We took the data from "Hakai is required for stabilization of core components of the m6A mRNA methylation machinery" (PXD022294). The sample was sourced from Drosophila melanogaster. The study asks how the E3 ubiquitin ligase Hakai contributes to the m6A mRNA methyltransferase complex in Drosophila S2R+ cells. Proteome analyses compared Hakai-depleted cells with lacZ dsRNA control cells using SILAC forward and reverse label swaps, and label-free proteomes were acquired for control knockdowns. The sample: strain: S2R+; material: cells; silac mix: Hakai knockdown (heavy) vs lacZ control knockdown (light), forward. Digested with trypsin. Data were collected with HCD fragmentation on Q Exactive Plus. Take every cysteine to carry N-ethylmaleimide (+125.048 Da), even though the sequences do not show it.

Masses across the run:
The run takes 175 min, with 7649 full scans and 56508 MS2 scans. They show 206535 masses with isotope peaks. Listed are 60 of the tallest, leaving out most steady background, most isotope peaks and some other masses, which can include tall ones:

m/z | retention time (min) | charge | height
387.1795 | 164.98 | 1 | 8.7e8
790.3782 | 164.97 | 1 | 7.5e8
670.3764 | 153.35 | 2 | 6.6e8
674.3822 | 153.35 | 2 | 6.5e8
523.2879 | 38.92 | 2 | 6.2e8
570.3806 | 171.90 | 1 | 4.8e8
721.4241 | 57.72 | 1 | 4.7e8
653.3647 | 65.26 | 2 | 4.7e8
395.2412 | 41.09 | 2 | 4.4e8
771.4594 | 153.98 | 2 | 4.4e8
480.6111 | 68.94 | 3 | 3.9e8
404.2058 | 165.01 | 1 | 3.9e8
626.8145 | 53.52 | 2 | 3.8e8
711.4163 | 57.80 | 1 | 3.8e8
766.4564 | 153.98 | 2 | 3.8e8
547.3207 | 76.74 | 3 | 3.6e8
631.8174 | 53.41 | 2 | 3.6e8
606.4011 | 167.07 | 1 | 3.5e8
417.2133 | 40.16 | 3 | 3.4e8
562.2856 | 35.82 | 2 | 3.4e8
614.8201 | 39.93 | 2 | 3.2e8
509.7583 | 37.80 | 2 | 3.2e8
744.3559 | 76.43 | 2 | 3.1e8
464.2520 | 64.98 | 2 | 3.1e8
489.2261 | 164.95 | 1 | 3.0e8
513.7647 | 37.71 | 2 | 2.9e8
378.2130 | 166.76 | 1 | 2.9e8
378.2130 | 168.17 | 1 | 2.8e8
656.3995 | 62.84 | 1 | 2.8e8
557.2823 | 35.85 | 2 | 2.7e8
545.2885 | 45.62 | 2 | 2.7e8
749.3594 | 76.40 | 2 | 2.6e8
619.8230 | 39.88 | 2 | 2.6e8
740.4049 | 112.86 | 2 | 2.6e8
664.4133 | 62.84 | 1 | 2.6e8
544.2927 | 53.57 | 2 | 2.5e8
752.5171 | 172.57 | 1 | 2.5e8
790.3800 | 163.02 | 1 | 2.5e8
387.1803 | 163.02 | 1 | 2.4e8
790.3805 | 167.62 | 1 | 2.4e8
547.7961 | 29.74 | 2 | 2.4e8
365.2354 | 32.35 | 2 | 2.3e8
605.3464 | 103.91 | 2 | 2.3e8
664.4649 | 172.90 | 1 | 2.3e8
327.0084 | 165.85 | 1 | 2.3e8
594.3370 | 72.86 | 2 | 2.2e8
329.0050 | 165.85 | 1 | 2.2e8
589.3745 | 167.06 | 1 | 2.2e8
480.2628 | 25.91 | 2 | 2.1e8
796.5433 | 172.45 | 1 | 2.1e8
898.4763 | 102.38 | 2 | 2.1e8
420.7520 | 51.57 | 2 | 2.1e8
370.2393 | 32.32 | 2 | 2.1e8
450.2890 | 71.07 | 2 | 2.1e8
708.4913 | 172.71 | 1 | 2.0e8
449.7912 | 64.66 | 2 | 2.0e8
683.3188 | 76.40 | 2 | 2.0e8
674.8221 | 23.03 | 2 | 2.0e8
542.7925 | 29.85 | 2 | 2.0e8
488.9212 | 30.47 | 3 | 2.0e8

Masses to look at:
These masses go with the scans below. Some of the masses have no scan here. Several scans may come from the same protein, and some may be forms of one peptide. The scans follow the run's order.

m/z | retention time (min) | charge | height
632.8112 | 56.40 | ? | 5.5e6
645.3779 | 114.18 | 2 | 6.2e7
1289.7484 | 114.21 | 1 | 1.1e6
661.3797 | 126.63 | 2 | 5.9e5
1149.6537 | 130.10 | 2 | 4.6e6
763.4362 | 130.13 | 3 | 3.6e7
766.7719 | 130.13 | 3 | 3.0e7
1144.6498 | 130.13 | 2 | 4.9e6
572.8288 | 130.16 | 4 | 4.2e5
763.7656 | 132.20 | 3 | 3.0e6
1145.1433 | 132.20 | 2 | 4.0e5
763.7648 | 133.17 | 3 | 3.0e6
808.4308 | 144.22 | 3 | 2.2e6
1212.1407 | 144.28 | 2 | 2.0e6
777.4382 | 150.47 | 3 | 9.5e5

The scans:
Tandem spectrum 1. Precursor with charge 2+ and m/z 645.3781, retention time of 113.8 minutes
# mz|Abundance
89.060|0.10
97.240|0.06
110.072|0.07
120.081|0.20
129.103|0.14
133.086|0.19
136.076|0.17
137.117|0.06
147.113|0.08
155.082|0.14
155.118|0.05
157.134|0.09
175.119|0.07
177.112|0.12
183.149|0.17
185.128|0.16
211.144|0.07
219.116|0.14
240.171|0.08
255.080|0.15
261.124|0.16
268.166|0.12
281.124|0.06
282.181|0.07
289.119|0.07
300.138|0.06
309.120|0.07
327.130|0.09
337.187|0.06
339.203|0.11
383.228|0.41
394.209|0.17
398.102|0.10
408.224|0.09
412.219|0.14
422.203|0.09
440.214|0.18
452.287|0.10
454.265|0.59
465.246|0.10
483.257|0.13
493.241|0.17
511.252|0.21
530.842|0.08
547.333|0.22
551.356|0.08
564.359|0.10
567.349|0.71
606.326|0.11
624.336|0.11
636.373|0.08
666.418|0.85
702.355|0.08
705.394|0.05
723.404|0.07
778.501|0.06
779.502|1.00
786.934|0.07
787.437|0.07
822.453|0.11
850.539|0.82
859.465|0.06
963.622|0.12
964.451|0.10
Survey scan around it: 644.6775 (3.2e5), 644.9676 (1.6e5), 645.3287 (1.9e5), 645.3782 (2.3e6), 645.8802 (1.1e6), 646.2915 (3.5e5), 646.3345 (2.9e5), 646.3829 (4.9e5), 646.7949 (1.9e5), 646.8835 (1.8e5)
Peptide call: GDGPIALVLAPTR[Label:13C(6)15N(4)]
Reliability: confident
Annotated peaks: {"155.082": "GP internal", "183.149": "PI-CO internal", "185.128": "y1", "211.144": "PI internal", "268.166": "y2-H2O", "282.181": "PIA internal", "309.120": "b4-H2O", "327.130": "b4", "339.203": "GPIA internal", "383.228": "y3", "412.219": "a5", "422.203": "b5-H2O", "440.214": "b5", "454.265": "y4", "483.257": "a6", "493.241": "b6-H2O", "511.252": "b6", "530.842": "y10²⁺", "567.349": "y5", "606.326": "b7-H2O", "624.336": "b7", "636.373": "p-H2O²⁺", "666.418": "y6", "705.394": "b8-H2O", "723.404": "b8", "779.502": "y7", "850.539": "y8", "963.622": "y9"}

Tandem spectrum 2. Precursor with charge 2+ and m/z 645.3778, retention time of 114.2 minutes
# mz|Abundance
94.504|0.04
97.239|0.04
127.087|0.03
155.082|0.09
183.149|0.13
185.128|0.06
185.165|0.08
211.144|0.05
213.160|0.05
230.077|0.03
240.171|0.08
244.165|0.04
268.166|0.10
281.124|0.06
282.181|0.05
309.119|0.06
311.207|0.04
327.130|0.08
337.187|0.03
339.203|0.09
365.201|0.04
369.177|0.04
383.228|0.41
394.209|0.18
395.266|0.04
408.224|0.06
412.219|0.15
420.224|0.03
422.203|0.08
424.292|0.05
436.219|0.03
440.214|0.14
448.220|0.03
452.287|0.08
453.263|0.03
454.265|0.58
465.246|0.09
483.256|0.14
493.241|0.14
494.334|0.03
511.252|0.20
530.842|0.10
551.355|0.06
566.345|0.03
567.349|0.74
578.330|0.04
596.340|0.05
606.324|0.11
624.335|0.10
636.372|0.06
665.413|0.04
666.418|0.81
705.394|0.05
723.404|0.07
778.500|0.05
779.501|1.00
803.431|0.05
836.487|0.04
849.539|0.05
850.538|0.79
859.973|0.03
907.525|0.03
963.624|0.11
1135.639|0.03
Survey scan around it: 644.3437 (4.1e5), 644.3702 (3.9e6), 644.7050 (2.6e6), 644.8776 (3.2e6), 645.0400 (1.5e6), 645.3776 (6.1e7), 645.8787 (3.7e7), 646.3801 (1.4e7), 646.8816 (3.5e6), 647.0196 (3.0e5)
The same precursor as scan 1 and at about the same time. Recurring here: scan 1's y3, y4, y5, y6, y7, y8, y9 and y10²⁺.
Peptide call: GDGPIALVLAPTR[Label:13C(6)15N(4)]
Reliability: confident
Annotated peaks: {"127.087": "GP-CO internal", "155.082": "GP internal", "183.149": "PI-CO internal", "185.128": "y1", "185.165": "LV-CO internal", "211.144": "PI internal", "213.160": "LV internal", "230.077": "b3", "268.166": "y2-H2O", "282.181": "PIA internal", "309.119": "b4-H2O", "327.130": "b4", "339.203": "GPIA internal", "383.228": "y3", "395.266": "PIAL internal", "412.219": "a5", "422.203": "b5-H2O", "440.214": "b5", "454.265": "y4", "483.256": "a6", "493.241": "b6-H2O", "494.334": "PIALV internal", "511.252": "b6", "530.842": "y10²⁺", "567.349": "y5", "596.340": "a7", "606.324": "b7-H2O", "624.335": "b7", "636.372": "p-H2O²⁺", "666.418": "y6", "705.394": "b8-H2O", "723.404": "b8", "779.501": "y7", "836.487": "b9", "850.538": "y8", "907.525": "b10", "963.624": "y9"}

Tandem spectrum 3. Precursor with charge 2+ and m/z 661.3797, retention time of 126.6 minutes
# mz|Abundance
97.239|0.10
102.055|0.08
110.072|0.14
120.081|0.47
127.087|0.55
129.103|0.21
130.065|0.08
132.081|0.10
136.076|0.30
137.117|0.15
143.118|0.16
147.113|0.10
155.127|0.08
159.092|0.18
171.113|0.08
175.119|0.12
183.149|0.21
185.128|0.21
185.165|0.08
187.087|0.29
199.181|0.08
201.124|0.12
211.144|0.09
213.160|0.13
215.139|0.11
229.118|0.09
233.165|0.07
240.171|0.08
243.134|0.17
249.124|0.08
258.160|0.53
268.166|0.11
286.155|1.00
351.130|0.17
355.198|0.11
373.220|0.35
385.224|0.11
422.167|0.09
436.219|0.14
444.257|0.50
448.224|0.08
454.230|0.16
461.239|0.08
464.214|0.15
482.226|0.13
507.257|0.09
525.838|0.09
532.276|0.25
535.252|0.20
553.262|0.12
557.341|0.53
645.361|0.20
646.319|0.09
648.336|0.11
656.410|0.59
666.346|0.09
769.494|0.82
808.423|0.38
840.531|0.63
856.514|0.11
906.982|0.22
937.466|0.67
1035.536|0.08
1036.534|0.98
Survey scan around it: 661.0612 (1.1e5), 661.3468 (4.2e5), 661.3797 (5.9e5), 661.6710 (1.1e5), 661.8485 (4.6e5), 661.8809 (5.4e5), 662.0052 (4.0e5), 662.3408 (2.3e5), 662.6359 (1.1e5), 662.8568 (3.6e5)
Peptide call: not identified

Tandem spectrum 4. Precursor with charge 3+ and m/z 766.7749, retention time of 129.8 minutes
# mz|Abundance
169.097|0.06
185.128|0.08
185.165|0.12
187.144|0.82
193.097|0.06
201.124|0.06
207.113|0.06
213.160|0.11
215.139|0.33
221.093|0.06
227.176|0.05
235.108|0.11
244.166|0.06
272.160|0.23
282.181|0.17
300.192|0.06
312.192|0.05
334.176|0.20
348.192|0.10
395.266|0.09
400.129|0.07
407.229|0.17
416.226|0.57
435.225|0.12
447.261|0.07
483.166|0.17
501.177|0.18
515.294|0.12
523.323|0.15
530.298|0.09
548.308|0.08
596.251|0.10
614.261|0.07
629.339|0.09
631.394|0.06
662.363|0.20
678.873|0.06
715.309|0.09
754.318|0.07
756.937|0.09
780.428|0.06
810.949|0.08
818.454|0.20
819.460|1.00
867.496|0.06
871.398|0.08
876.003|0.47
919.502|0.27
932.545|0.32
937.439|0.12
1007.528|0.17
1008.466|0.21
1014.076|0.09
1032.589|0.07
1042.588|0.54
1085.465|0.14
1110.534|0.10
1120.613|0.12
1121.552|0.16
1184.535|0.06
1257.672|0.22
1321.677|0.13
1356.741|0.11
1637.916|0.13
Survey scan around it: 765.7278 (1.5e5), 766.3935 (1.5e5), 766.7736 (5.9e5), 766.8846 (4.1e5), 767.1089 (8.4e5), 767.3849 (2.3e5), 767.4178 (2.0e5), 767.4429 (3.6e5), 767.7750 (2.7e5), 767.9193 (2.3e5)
Peptide call: TLGYILPAIVHINNQQPLQR[Label:13C(6)15N(4)]
Reliability: confident
Annotated peaks: {"169.097": "PA internal", "185.128": "y1", "185.165": "IV-CO internal", "187.144": "a2", "193.097": "GY-CO internal", "213.160": "IV internal", "215.139": "b2", "221.093": "GY internal", "227.176": "IL internal", "244.166": "a3", "272.160": "b3", "282.181": "LPA internal", "334.176": "LGY internal", "395.266": "ILPA internal", "407.229": "a4", "435.225": "b4", "447.261": "LGYI internal", "523.323": "y4", "530.298": "b5-H2O", "548.308": "b5", "629.339": "y10²⁺", "631.394": "PAIVHI internal", "678.873": "y11²⁺", "810.949": "y14-NH3²⁺", "819.460": "y14²⁺", "867.496": "y15-NH3²⁺", "876.003": "y15²⁺", "932.545": "y16²⁺", "1007.528": "y8", "1014.076": "y17²⁺", "1042.588": "y18²⁺", "1120.613": "y9", "1257.672": "y10", "1356.741": "y11", "1637.916": "y14"}

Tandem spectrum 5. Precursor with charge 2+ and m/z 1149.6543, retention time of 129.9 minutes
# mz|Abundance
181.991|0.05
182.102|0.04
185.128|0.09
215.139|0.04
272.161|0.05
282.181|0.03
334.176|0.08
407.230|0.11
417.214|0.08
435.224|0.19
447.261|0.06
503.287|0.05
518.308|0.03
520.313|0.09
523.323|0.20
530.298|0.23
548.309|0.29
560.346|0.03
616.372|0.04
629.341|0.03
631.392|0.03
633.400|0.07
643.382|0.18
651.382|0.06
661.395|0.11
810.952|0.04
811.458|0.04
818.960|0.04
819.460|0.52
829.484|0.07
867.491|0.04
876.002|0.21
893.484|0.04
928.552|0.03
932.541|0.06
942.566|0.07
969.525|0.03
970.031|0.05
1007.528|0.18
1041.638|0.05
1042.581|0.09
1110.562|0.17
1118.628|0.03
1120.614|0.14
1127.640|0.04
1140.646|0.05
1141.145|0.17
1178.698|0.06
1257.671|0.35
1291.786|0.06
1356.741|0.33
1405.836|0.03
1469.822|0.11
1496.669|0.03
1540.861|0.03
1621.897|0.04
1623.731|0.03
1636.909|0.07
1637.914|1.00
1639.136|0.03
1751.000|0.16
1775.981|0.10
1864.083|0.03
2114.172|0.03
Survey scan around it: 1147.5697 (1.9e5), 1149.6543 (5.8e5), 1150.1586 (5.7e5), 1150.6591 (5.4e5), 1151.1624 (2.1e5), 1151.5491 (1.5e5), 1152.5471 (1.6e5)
Same neutral mass as scan 4, in a different charge state and at about the same time. Recurring here: that scan's y10, y10²⁺, y11, y14, y14²⁺, y15²⁺, y16²⁺ and y18²⁺.
Peptide call: TLGYILPAIVHINNQQPLQR[Label:13C(6)15N(4)]
Reliability: confident
Annotated peaks: {"185.128": "y1", "215.139": "b2", "272.161": "b3", "282.181": "LPA internal", "334.176": "LGY internal", "407.230": "a4", "417.214": "b4-H2O", "435.224": "b4", "447.261": "LGYI internal", "518.308": "PAIVH internal", "520.313": "a5", "523.323": "y4", "530.298": "b5-H2O", "548.309": "b5", "629.341": "y10²⁺", "631.392": "PAIVHI internal", "633.400": "a6", "643.382": "b6-H2O", "651.382": "y5", "661.395": "b6", "810.952": "y14-NH3²⁺", "811.458": "y14-NH3²⁺ 13C", "819.460": "y14²⁺", "829.484": "b8", "867.491": "y15-NH3²⁺", "876.002": "y15²⁺", "893.484": "y7", "932.541": "y16²⁺", "942.566": "b9", "1007.528": "y8", "1041.638": "b10", "1042.581": "y18²⁺", "1120.614": "y9", "1140.646": "p-H2O²⁺", "1141.145": "p-NH3²⁺", "1178.698": "b11", "1257.671": "y10", "1291.786": "b12", "1356.741": "y11", "1469.822": "y12", "1540.861": "y13", "1637.914": "y14", "1751.000": "y15", "1775.981": "b16", "1864.083": "y16", "2114.172": "b19"}

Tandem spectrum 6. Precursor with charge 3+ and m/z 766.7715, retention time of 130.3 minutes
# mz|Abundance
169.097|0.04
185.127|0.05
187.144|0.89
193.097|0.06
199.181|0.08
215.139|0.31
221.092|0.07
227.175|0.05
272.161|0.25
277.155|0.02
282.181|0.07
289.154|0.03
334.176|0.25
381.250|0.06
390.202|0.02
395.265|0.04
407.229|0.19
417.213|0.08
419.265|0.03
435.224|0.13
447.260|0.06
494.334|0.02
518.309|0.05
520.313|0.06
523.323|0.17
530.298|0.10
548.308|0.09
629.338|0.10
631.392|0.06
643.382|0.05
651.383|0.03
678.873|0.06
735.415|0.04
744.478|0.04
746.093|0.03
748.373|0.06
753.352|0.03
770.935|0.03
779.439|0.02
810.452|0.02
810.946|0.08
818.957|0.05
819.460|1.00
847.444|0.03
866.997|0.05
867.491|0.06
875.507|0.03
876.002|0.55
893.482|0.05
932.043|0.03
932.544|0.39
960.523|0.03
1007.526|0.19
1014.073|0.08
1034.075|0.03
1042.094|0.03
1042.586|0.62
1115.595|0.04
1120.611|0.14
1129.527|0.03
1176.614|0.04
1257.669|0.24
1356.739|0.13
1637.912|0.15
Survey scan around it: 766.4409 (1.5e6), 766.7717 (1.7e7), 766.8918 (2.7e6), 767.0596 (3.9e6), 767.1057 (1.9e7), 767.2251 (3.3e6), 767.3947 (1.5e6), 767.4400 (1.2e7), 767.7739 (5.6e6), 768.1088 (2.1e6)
Same neutral mass as scan 5, at another charge and at about the same time. Recurring here: that scan's y10, y10²⁺, y11, y14, y14²⁺, y15²⁺, y16²⁺ and y18²⁺.
Peptide call: TLGYILPAIVHINNQQPLQR[Label:13C(6)15N(4)]
Reliability: confident
Annotated peaks: {"169.097": "PA internal", "185.127": "y1", "187.144": "a2", "193.097": "GY-CO internal", "199.181": "IL-CO internal", "215.139": "b2", "221.092": "GY internal", "227.175": "IL internal", "272.161": "b3", "277.155": "YI internal", "282.181": "LPA internal", "334.176": "LGY internal", "381.250": "PAIV internal", "395.265": "ILPA internal", "407.229": "a4", "417.213": "b4-H2O", "435.224": "b4", "447.260": "LGYI internal", "518.309": "PAIVH internal", "520.313": "a5", "523.323": "y4", "530.298": "b5-H2O", "548.308": "b5", "629.338": "y10²⁺", "631.392": "PAIVHI internal", "643.382": "b6-H2O", "651.383": "y5", "678.873": "y11²⁺", "735.415": "y12²⁺", "770.935": "y13²⁺", "779.439": "y6", "810.946": "y14-NH3²⁺", "819.460": "y14²⁺", "867.491": "y15-NH3²⁺", "876.002": "y15²⁺", "893.482": "y7", "932.544": "y16²⁺", "1007.526": "y8", "1014.073": "y17²⁺", "1034.075": "y18-NH3²⁺", "1042.586": "y18²⁺", "1120.611": "y9", "1257.669": "y10", "1356.739": "y11", "1637.912": "y14"}

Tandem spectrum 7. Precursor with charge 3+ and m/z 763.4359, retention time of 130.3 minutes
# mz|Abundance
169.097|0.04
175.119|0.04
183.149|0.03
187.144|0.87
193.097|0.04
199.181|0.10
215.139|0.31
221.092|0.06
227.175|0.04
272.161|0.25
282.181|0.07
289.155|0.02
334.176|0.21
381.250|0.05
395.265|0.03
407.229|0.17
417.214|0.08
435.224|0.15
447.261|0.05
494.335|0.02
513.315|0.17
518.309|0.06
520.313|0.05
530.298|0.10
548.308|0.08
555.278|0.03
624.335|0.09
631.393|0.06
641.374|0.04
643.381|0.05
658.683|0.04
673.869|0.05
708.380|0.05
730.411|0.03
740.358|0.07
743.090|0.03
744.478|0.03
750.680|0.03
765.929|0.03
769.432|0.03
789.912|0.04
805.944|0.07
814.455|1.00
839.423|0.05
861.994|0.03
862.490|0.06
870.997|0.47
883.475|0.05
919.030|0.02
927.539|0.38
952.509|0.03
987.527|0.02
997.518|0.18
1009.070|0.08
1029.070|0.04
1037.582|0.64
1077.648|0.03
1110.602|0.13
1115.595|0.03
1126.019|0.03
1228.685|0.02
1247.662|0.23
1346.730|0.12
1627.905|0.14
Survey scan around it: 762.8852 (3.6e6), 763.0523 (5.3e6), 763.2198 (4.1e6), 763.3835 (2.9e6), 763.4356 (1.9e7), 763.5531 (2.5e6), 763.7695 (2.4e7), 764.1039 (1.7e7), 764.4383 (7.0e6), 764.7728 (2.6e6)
Relative to scan 6, the neutral mass is about 10.01 Da lighter. Shared peaks include scan 6's b2, b3, b4 and b5. Moved by the same mass: that scan's y1 to 175.119, y4 to 513.315, y5 to 641.374, y6 to 769.432, y7 to 883.475.
Peptide call: TLGYILPAIVHINNQQPLQR
Reliability: confident
Annotated peaks: {"169.097": "PA internal", "175.119": "y1", "187.144": "a2", "193.097": "GY-CO internal", "199.181": "IL-CO internal", "215.139": "b2", "221.092": "GY internal", "227.175": "IL internal", "272.161": "b3", "282.181": "LPA internal", "334.176": "LGY internal", "381.250": "PAIV internal", "395.265": "ILPA internal", "407.229": "a4", "417.214": "b4-H2O", "435.224": "b4", "447.261": "LGYI internal", "513.315": "y4", "518.309": "PAIVH internal", "520.313": "a5", "530.298": "b5-H2O", "548.308": "b5", "624.335": "y10²⁺", "631.393": "PAIVHI internal", "641.374": "y5", "643.381": "b6-H2O", "673.869": "y11²⁺", "730.411": "y12²⁺", "765.929": "y13²⁺", "769.432": "y6", "805.944": "y14-NH3²⁺", "814.455": "y14²⁺", "862.490": "y15-NH3²⁺", "870.997": "y15²⁺", "883.475": "y7", "919.030": "y16-NH3²⁺", "927.539": "y16²⁺", "997.518": "y8", "1009.070": "y17²⁺", "1029.070": "y18-NH3²⁺", "1037.582": "y18²⁺", "1110.602": "y9", "1247.662": "y10", "1346.730": "y11", "1627.905": "y14"}

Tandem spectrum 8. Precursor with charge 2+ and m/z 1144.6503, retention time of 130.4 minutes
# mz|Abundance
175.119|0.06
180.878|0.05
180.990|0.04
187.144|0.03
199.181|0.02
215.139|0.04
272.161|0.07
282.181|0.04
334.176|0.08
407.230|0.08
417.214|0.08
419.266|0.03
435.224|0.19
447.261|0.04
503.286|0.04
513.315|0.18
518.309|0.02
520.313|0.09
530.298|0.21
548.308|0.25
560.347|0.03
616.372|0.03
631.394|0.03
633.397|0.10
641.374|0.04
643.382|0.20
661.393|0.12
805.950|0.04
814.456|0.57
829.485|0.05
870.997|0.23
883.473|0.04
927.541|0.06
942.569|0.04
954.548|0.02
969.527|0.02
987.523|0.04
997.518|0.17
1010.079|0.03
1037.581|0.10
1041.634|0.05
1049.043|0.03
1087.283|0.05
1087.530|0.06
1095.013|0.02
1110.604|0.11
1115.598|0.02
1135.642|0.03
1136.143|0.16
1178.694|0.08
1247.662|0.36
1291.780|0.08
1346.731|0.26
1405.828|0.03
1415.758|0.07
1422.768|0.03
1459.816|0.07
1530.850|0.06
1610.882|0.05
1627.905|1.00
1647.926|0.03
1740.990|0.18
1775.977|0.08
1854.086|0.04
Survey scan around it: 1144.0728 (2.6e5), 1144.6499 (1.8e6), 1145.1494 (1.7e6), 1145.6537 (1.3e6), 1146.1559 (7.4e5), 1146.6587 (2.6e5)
The same neutral mass as scan 7, in a different charge state and at about the same time. The peaks in common include that scan's y9, y10, y11, y14, y14²⁺, y15²⁺, y16²⁺ and y18²⁺.
Peptide call: TLGYILPAIVHINNQQPLQR
Reliability: confident
Annotated peaks: {"175.119": "y1", "187.144": "a2", "215.139": "b2", "272.161": "b3", "282.181": "LPA internal", "334.176": "LGY internal", "407.230": "a4", "417.214": "b4-H2O", "435.224": "b4", "447.261": "LGYI internal", "513.315": "y4", "518.309": "PAIVH internal", "520.313": "a5", "530.298": "b5-H2O", "548.308": "b5", "631.394": "PAIVHI internal", "633.397": "a6", "641.374": "y5", "643.382": "b6-H2O", "661.393": "b6", "805.950": "y14-NH3²⁺", "814.456": "y14²⁺", "829.485": "b8", "870.997": "y15²⁺", "883.473": "y7", "927.541": "y16²⁺", "942.569": "b9", "997.518": "y8", "1037.581": "y18²⁺", "1041.634": "b10", "1110.604": "y9", "1135.642": "p-H2O²⁺", "1136.143": "p-NH3²⁺", "1178.694": "b11", "1247.662": "y10", "1291.780": "b12", "1346.731": "y11", "1405.828": "b13", "1459.816": "y12", "1530.850": "y13", "1610.882": "y14-NH3", "1627.905": "y14", "1647.926": "b15", "1740.990": "y15", "1775.977": "b16", "1854.086": "y16"}

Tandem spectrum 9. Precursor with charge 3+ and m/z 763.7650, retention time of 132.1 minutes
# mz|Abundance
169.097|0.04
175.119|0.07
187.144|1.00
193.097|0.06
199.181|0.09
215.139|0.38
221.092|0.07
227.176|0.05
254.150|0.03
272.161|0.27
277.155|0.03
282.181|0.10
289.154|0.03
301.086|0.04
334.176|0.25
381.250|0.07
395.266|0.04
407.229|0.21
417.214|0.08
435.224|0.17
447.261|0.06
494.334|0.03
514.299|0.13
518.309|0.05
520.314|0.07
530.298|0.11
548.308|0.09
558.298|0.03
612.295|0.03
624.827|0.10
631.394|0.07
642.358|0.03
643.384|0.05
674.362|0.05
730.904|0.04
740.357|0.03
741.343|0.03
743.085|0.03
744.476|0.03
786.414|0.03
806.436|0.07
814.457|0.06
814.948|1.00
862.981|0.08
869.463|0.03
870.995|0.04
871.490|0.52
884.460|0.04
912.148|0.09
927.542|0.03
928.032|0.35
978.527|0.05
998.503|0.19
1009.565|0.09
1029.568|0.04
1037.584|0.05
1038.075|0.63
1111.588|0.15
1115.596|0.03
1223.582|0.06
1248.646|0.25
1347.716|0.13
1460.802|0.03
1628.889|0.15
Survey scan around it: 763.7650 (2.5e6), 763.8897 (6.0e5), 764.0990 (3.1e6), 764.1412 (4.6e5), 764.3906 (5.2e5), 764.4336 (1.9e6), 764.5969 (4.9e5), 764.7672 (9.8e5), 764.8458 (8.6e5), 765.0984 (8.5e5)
Compared with scan 8, the neutral mass is about 0.99 Da heavier. The peaks in common include that scan's b2, b3, b4, b5 and y1. Shifted by that mass: scan 8's y4 to 514.299, y5 to 642.358, y7 to 884.460, y8 to 998.503, y9 to 1111.588.
Peptide call: TLGYILPAIVHINNQQPLQ[Deamidated]R
Reliability: probable
Annotated peaks: {"169.097": "PA internal", "175.119": "y1", "187.144": "a2", "193.097": "GY-CO internal", "199.181": "IL-CO internal", "215.139": "b2", "221.092": "GY internal", "227.176": "IL internal", "254.150": "b3-H2O", "272.161": "b3", "277.155": "YI internal", "282.181": "LPA internal", "334.176": "LGY internal", "381.250": "PAIV internal", "395.266": "ILPA internal", "407.229": "a4", "417.214": "b4-H2O", "435.224": "b4", "447.261": "LGYI internal", "514.299": "y4", "518.309": "PAIVH internal", "520.314": "a5", "530.298": "b5-H2O", "548.308": "b5", "624.827": "y10²⁺", "631.394": "PAIVHI internal", "642.358": "y5", "643.384": "b6-H2O", "674.362": "y11²⁺", "730.904": "y12²⁺", "806.436": "y14-NH3²⁺", "814.948": "y14²⁺", "862.981": "y15-NH3²⁺", "871.490": "y15²⁺", "884.460": "y7", "928.032": "y16²⁺", "998.503": "y8", "1009.565": "y17²⁺", "1029.568": "y18-NH3²⁺", "1038.075": "y18²⁺", "1111.588": "y9", "1248.646": "y10", "1347.716": "y11", "1460.802": "y12", "1628.889": "y14"}

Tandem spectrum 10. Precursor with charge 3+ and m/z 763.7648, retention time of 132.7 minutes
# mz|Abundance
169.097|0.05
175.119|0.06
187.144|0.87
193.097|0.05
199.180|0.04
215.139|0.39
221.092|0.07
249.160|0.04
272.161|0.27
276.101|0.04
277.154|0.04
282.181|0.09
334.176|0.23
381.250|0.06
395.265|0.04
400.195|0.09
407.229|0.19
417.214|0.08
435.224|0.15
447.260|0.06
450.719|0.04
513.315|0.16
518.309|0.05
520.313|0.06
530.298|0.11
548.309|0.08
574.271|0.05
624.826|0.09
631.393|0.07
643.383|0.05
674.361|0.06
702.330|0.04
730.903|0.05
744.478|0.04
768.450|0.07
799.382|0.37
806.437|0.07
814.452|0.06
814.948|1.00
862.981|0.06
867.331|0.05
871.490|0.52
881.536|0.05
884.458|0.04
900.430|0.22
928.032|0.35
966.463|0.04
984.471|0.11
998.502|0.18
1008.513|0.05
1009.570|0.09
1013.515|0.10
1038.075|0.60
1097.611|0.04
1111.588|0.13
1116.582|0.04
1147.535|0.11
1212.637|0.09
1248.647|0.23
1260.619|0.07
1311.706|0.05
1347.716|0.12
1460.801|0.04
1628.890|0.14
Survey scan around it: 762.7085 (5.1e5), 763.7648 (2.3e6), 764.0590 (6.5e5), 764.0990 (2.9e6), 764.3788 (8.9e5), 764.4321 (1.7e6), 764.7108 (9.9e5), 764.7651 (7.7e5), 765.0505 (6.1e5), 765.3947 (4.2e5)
Peptide call: TLGYILPAIVHINNQ[Deamidated]QPLQR
Reliability: unlikely
Not ruled out: TLGYILPAIVHINNQQ[Deamidated]PLQR, unlikely; TLGYILPAIVHINN[Deamidated]QQPLQR, unlikely
Same sequence; the site is what is uncertain.
Annotated peaks under the best match: {"169.097": "PA internal", "175.119": "y1", "187.144": "a2", "193.097": "GY-CO internal", "215.139": "b2", "221.092": "GY internal", "249.160": "YI-CO internal", "272.161": "b3", "277.154": "YI internal", "282.181": "LPA internal", "334.176": "LGY internal", "381.250": "PAIV internal", "395.265": "ILPA internal", "407.229": "a4", "417.214": "b4-H2O", "435.224": "b4", "447.260": "LGYI internal", "513.315": "y4", "518.309": "PAIVH internal", "520.313": "a5", "530.298": "b5-H2O", "548.309": "b5", "624.826": "y10²⁺", "631.393": "PAIVHI internal", "643.383": "b6-H2O", "674.361": "y11²⁺", "730.903": "y12²⁺", "806.437": "y14-NH3²⁺", "814.948": "y14²⁺", "862.981": "y15-NH3²⁺", "871.490": "y15²⁺", "884.458": "y7", "928.032": "y16²⁺", "998.502": "y8", "1009.570": "y17²⁺", "1038.075": "y18²⁺", "1111.588": "y9", "1248.647": "y10", "1347.716": "y11", "1460.801": "y12", "1628.890": "y14"}

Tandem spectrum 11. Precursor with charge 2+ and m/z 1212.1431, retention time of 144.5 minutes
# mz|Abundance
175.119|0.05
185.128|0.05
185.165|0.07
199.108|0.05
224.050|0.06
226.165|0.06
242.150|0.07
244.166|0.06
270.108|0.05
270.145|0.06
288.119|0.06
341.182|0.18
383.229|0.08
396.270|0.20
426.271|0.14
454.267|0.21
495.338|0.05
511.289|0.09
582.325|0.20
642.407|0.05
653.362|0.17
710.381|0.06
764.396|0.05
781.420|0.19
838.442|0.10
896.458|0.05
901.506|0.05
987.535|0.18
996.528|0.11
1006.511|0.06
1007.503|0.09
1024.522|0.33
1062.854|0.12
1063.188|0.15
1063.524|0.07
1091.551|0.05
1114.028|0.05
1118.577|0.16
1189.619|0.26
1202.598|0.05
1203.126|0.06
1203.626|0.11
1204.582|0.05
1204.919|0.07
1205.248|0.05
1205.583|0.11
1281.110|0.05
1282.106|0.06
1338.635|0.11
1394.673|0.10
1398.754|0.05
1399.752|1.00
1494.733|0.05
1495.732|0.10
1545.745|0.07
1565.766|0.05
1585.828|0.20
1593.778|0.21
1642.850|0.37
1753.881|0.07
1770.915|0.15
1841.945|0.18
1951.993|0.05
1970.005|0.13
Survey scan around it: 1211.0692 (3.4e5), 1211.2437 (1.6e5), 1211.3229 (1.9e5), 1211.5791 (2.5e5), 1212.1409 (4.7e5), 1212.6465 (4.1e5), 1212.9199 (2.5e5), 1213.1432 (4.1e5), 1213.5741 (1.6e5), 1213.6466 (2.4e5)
Peptide call: APTAIQAQGWPIAMSGSNFVGIAK[Label:13C(6)15N(2)]
Reliability: confident
Annotated peaks: {"185.128": "AI internal", "199.108": "PT internal", "226.165": "y2", "242.150": "a3", "270.145": "b3", "341.182": "b4", "383.229": "PTAI internal", "396.270": "y4", "426.271": "a5", "454.267": "b5", "495.338": "y5", "511.289": "PTAIQ internal", "582.325": "b6", "642.407": "y6", "653.362": "b7", "764.396": "b8-NH3", "781.420": "b8", "838.442": "b9", "987.535": "y10", "996.528": "a10", "1006.511": "b10-H2O", "1007.503": "b10-NH3", "1024.522": "b10", "1118.577": "y11", "1189.619": "y12", "1203.126": "p-H2O²⁺", "1203.626": "p-NH3²⁺", "1399.752": "y14", "1585.828": "y15", "1642.850": "y16", "1753.881": "y17-NH3", "1770.915": "y17", "1841.945": "y18", "1951.993": "y19-H2O", "1970.005": "y19"}

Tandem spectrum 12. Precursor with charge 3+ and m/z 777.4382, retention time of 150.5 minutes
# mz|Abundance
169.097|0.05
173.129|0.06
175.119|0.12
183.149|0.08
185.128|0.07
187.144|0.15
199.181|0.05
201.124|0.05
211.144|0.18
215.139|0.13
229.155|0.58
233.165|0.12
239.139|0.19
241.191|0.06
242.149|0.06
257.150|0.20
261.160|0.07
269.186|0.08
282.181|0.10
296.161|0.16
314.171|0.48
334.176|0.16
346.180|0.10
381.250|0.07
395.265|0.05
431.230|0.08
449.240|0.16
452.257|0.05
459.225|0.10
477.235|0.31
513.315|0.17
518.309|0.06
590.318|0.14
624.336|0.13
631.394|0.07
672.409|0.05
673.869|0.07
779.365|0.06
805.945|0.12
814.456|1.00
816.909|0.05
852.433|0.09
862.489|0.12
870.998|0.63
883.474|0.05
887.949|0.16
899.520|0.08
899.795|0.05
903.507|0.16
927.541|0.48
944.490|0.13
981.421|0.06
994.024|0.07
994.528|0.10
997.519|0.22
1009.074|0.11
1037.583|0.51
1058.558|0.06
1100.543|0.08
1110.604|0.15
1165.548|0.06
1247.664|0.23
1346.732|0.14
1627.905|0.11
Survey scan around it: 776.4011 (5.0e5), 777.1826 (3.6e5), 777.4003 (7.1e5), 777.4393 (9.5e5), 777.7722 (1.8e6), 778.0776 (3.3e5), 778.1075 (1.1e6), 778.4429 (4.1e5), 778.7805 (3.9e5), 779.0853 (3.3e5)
Relative to scan 8, this peptide measures about 42.01 Da heavier. Recurring here: that scan's y9, y10, y11, y14, y14²⁺, y15²⁺, y16²⁺ and y18²⁺. Moved by the same mass: scan 8's b2 to 257.150, b3 to 314.171, b4 to 477.235, b5 to 590.318.
Peptide call: [Acetyl]-TLGYILPAIVHINNQQPLQR
Reliability: likely
Annotated peaks: {"169.097": "PA internal", "175.119": "y1", "183.149": "LP-CO internal", "185.128": "AI internal", "211.144": "LP internal", "229.155": "a2", "239.139": "b2-H2O", "242.149": "LQ internal", "257.150": "b2", "282.181": "LPA internal", "296.161": "b3-H2O", "314.171": "b3", "334.176": "LGY internal", "381.250": "PAIV internal", "395.265": "ILPA internal", "449.240": "a4", "459.225": "b4-H2O", "477.235": "b4", "513.315": "y4", "518.309": "PAIVH internal", "590.318": "b5", "624.336": "y10²⁺", "631.394": "PAIVHI internal", "673.869": "y11²⁺", "805.945": "y14-NH3²⁺", "814.456": "y14²⁺", "862.489": "y15-NH3²⁺", "870.998": "y15²⁺", "883.474": "y7", "927.541": "y16²⁺", "997.519": "y8", "1009.074": "y17²⁺", "1037.583": "y18²⁺", "1110.604": "y9", "1247.664": "y10", "1346.732": "y11", "1627.905": "y14"}

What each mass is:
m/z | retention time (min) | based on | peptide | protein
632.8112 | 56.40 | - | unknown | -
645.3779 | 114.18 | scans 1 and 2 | GDGPIALVLAPTR[Label:13C(6)15N(4)] | Rm62
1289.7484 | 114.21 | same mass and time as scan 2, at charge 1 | GDGPIALVLAPTR[Label:13C(6)15N(4)] | Rm62
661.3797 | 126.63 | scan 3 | unknown | -
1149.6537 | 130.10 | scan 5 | TLGYILPAIVHINNQQPLQR[Label:13C(6)15N(4)] | Rm62
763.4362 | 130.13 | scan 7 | TLGYILPAIVHINNQQPLQR | Rm62
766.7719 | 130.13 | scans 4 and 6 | TLGYILPAIVHINNQQPLQR[Label:13C(6)15N(4)] | Rm62
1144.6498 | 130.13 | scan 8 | TLGYILPAIVHINNQQPLQR | Rm62
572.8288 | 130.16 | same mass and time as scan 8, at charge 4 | TLGYILPAIVHINNQQPLQR | Rm62
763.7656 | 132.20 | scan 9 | TLGYILPAIVHINNQQPLQ[Deamidated]R | Rm62
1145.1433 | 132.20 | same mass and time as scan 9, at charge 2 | TLGYILPAIVHINNQQPLQ[Deamidated]R | Rm62
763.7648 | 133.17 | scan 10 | TLGYILPAIVHINNQ[Deamidated]QPLQR (site uncertain) | Rm62
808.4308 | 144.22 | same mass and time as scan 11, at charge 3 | APTAIQAQGWPIAMSGSNFVGIAK[Label:13C(6)15N(2)] | Rm62
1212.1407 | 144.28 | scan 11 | APTAIQAQGWPIAMSGSNFVGIAK[Label:13C(6)15N(2)] | Rm62
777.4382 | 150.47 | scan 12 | [Acetyl]-TLGYILPAIVHINNQQPLQR (uncertain) | Rm62, if the peptide is right

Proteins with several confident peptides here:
- Scans 1, 2, 4, 5, 6, 7, 8, 9, 10 and 11: 3 peptides of ATP-dependent RNA helicase p62 (Rm62, P19109). These scans cover residues 303-326 and 332-364 of its 719 residues. Scan 12 may belong here too.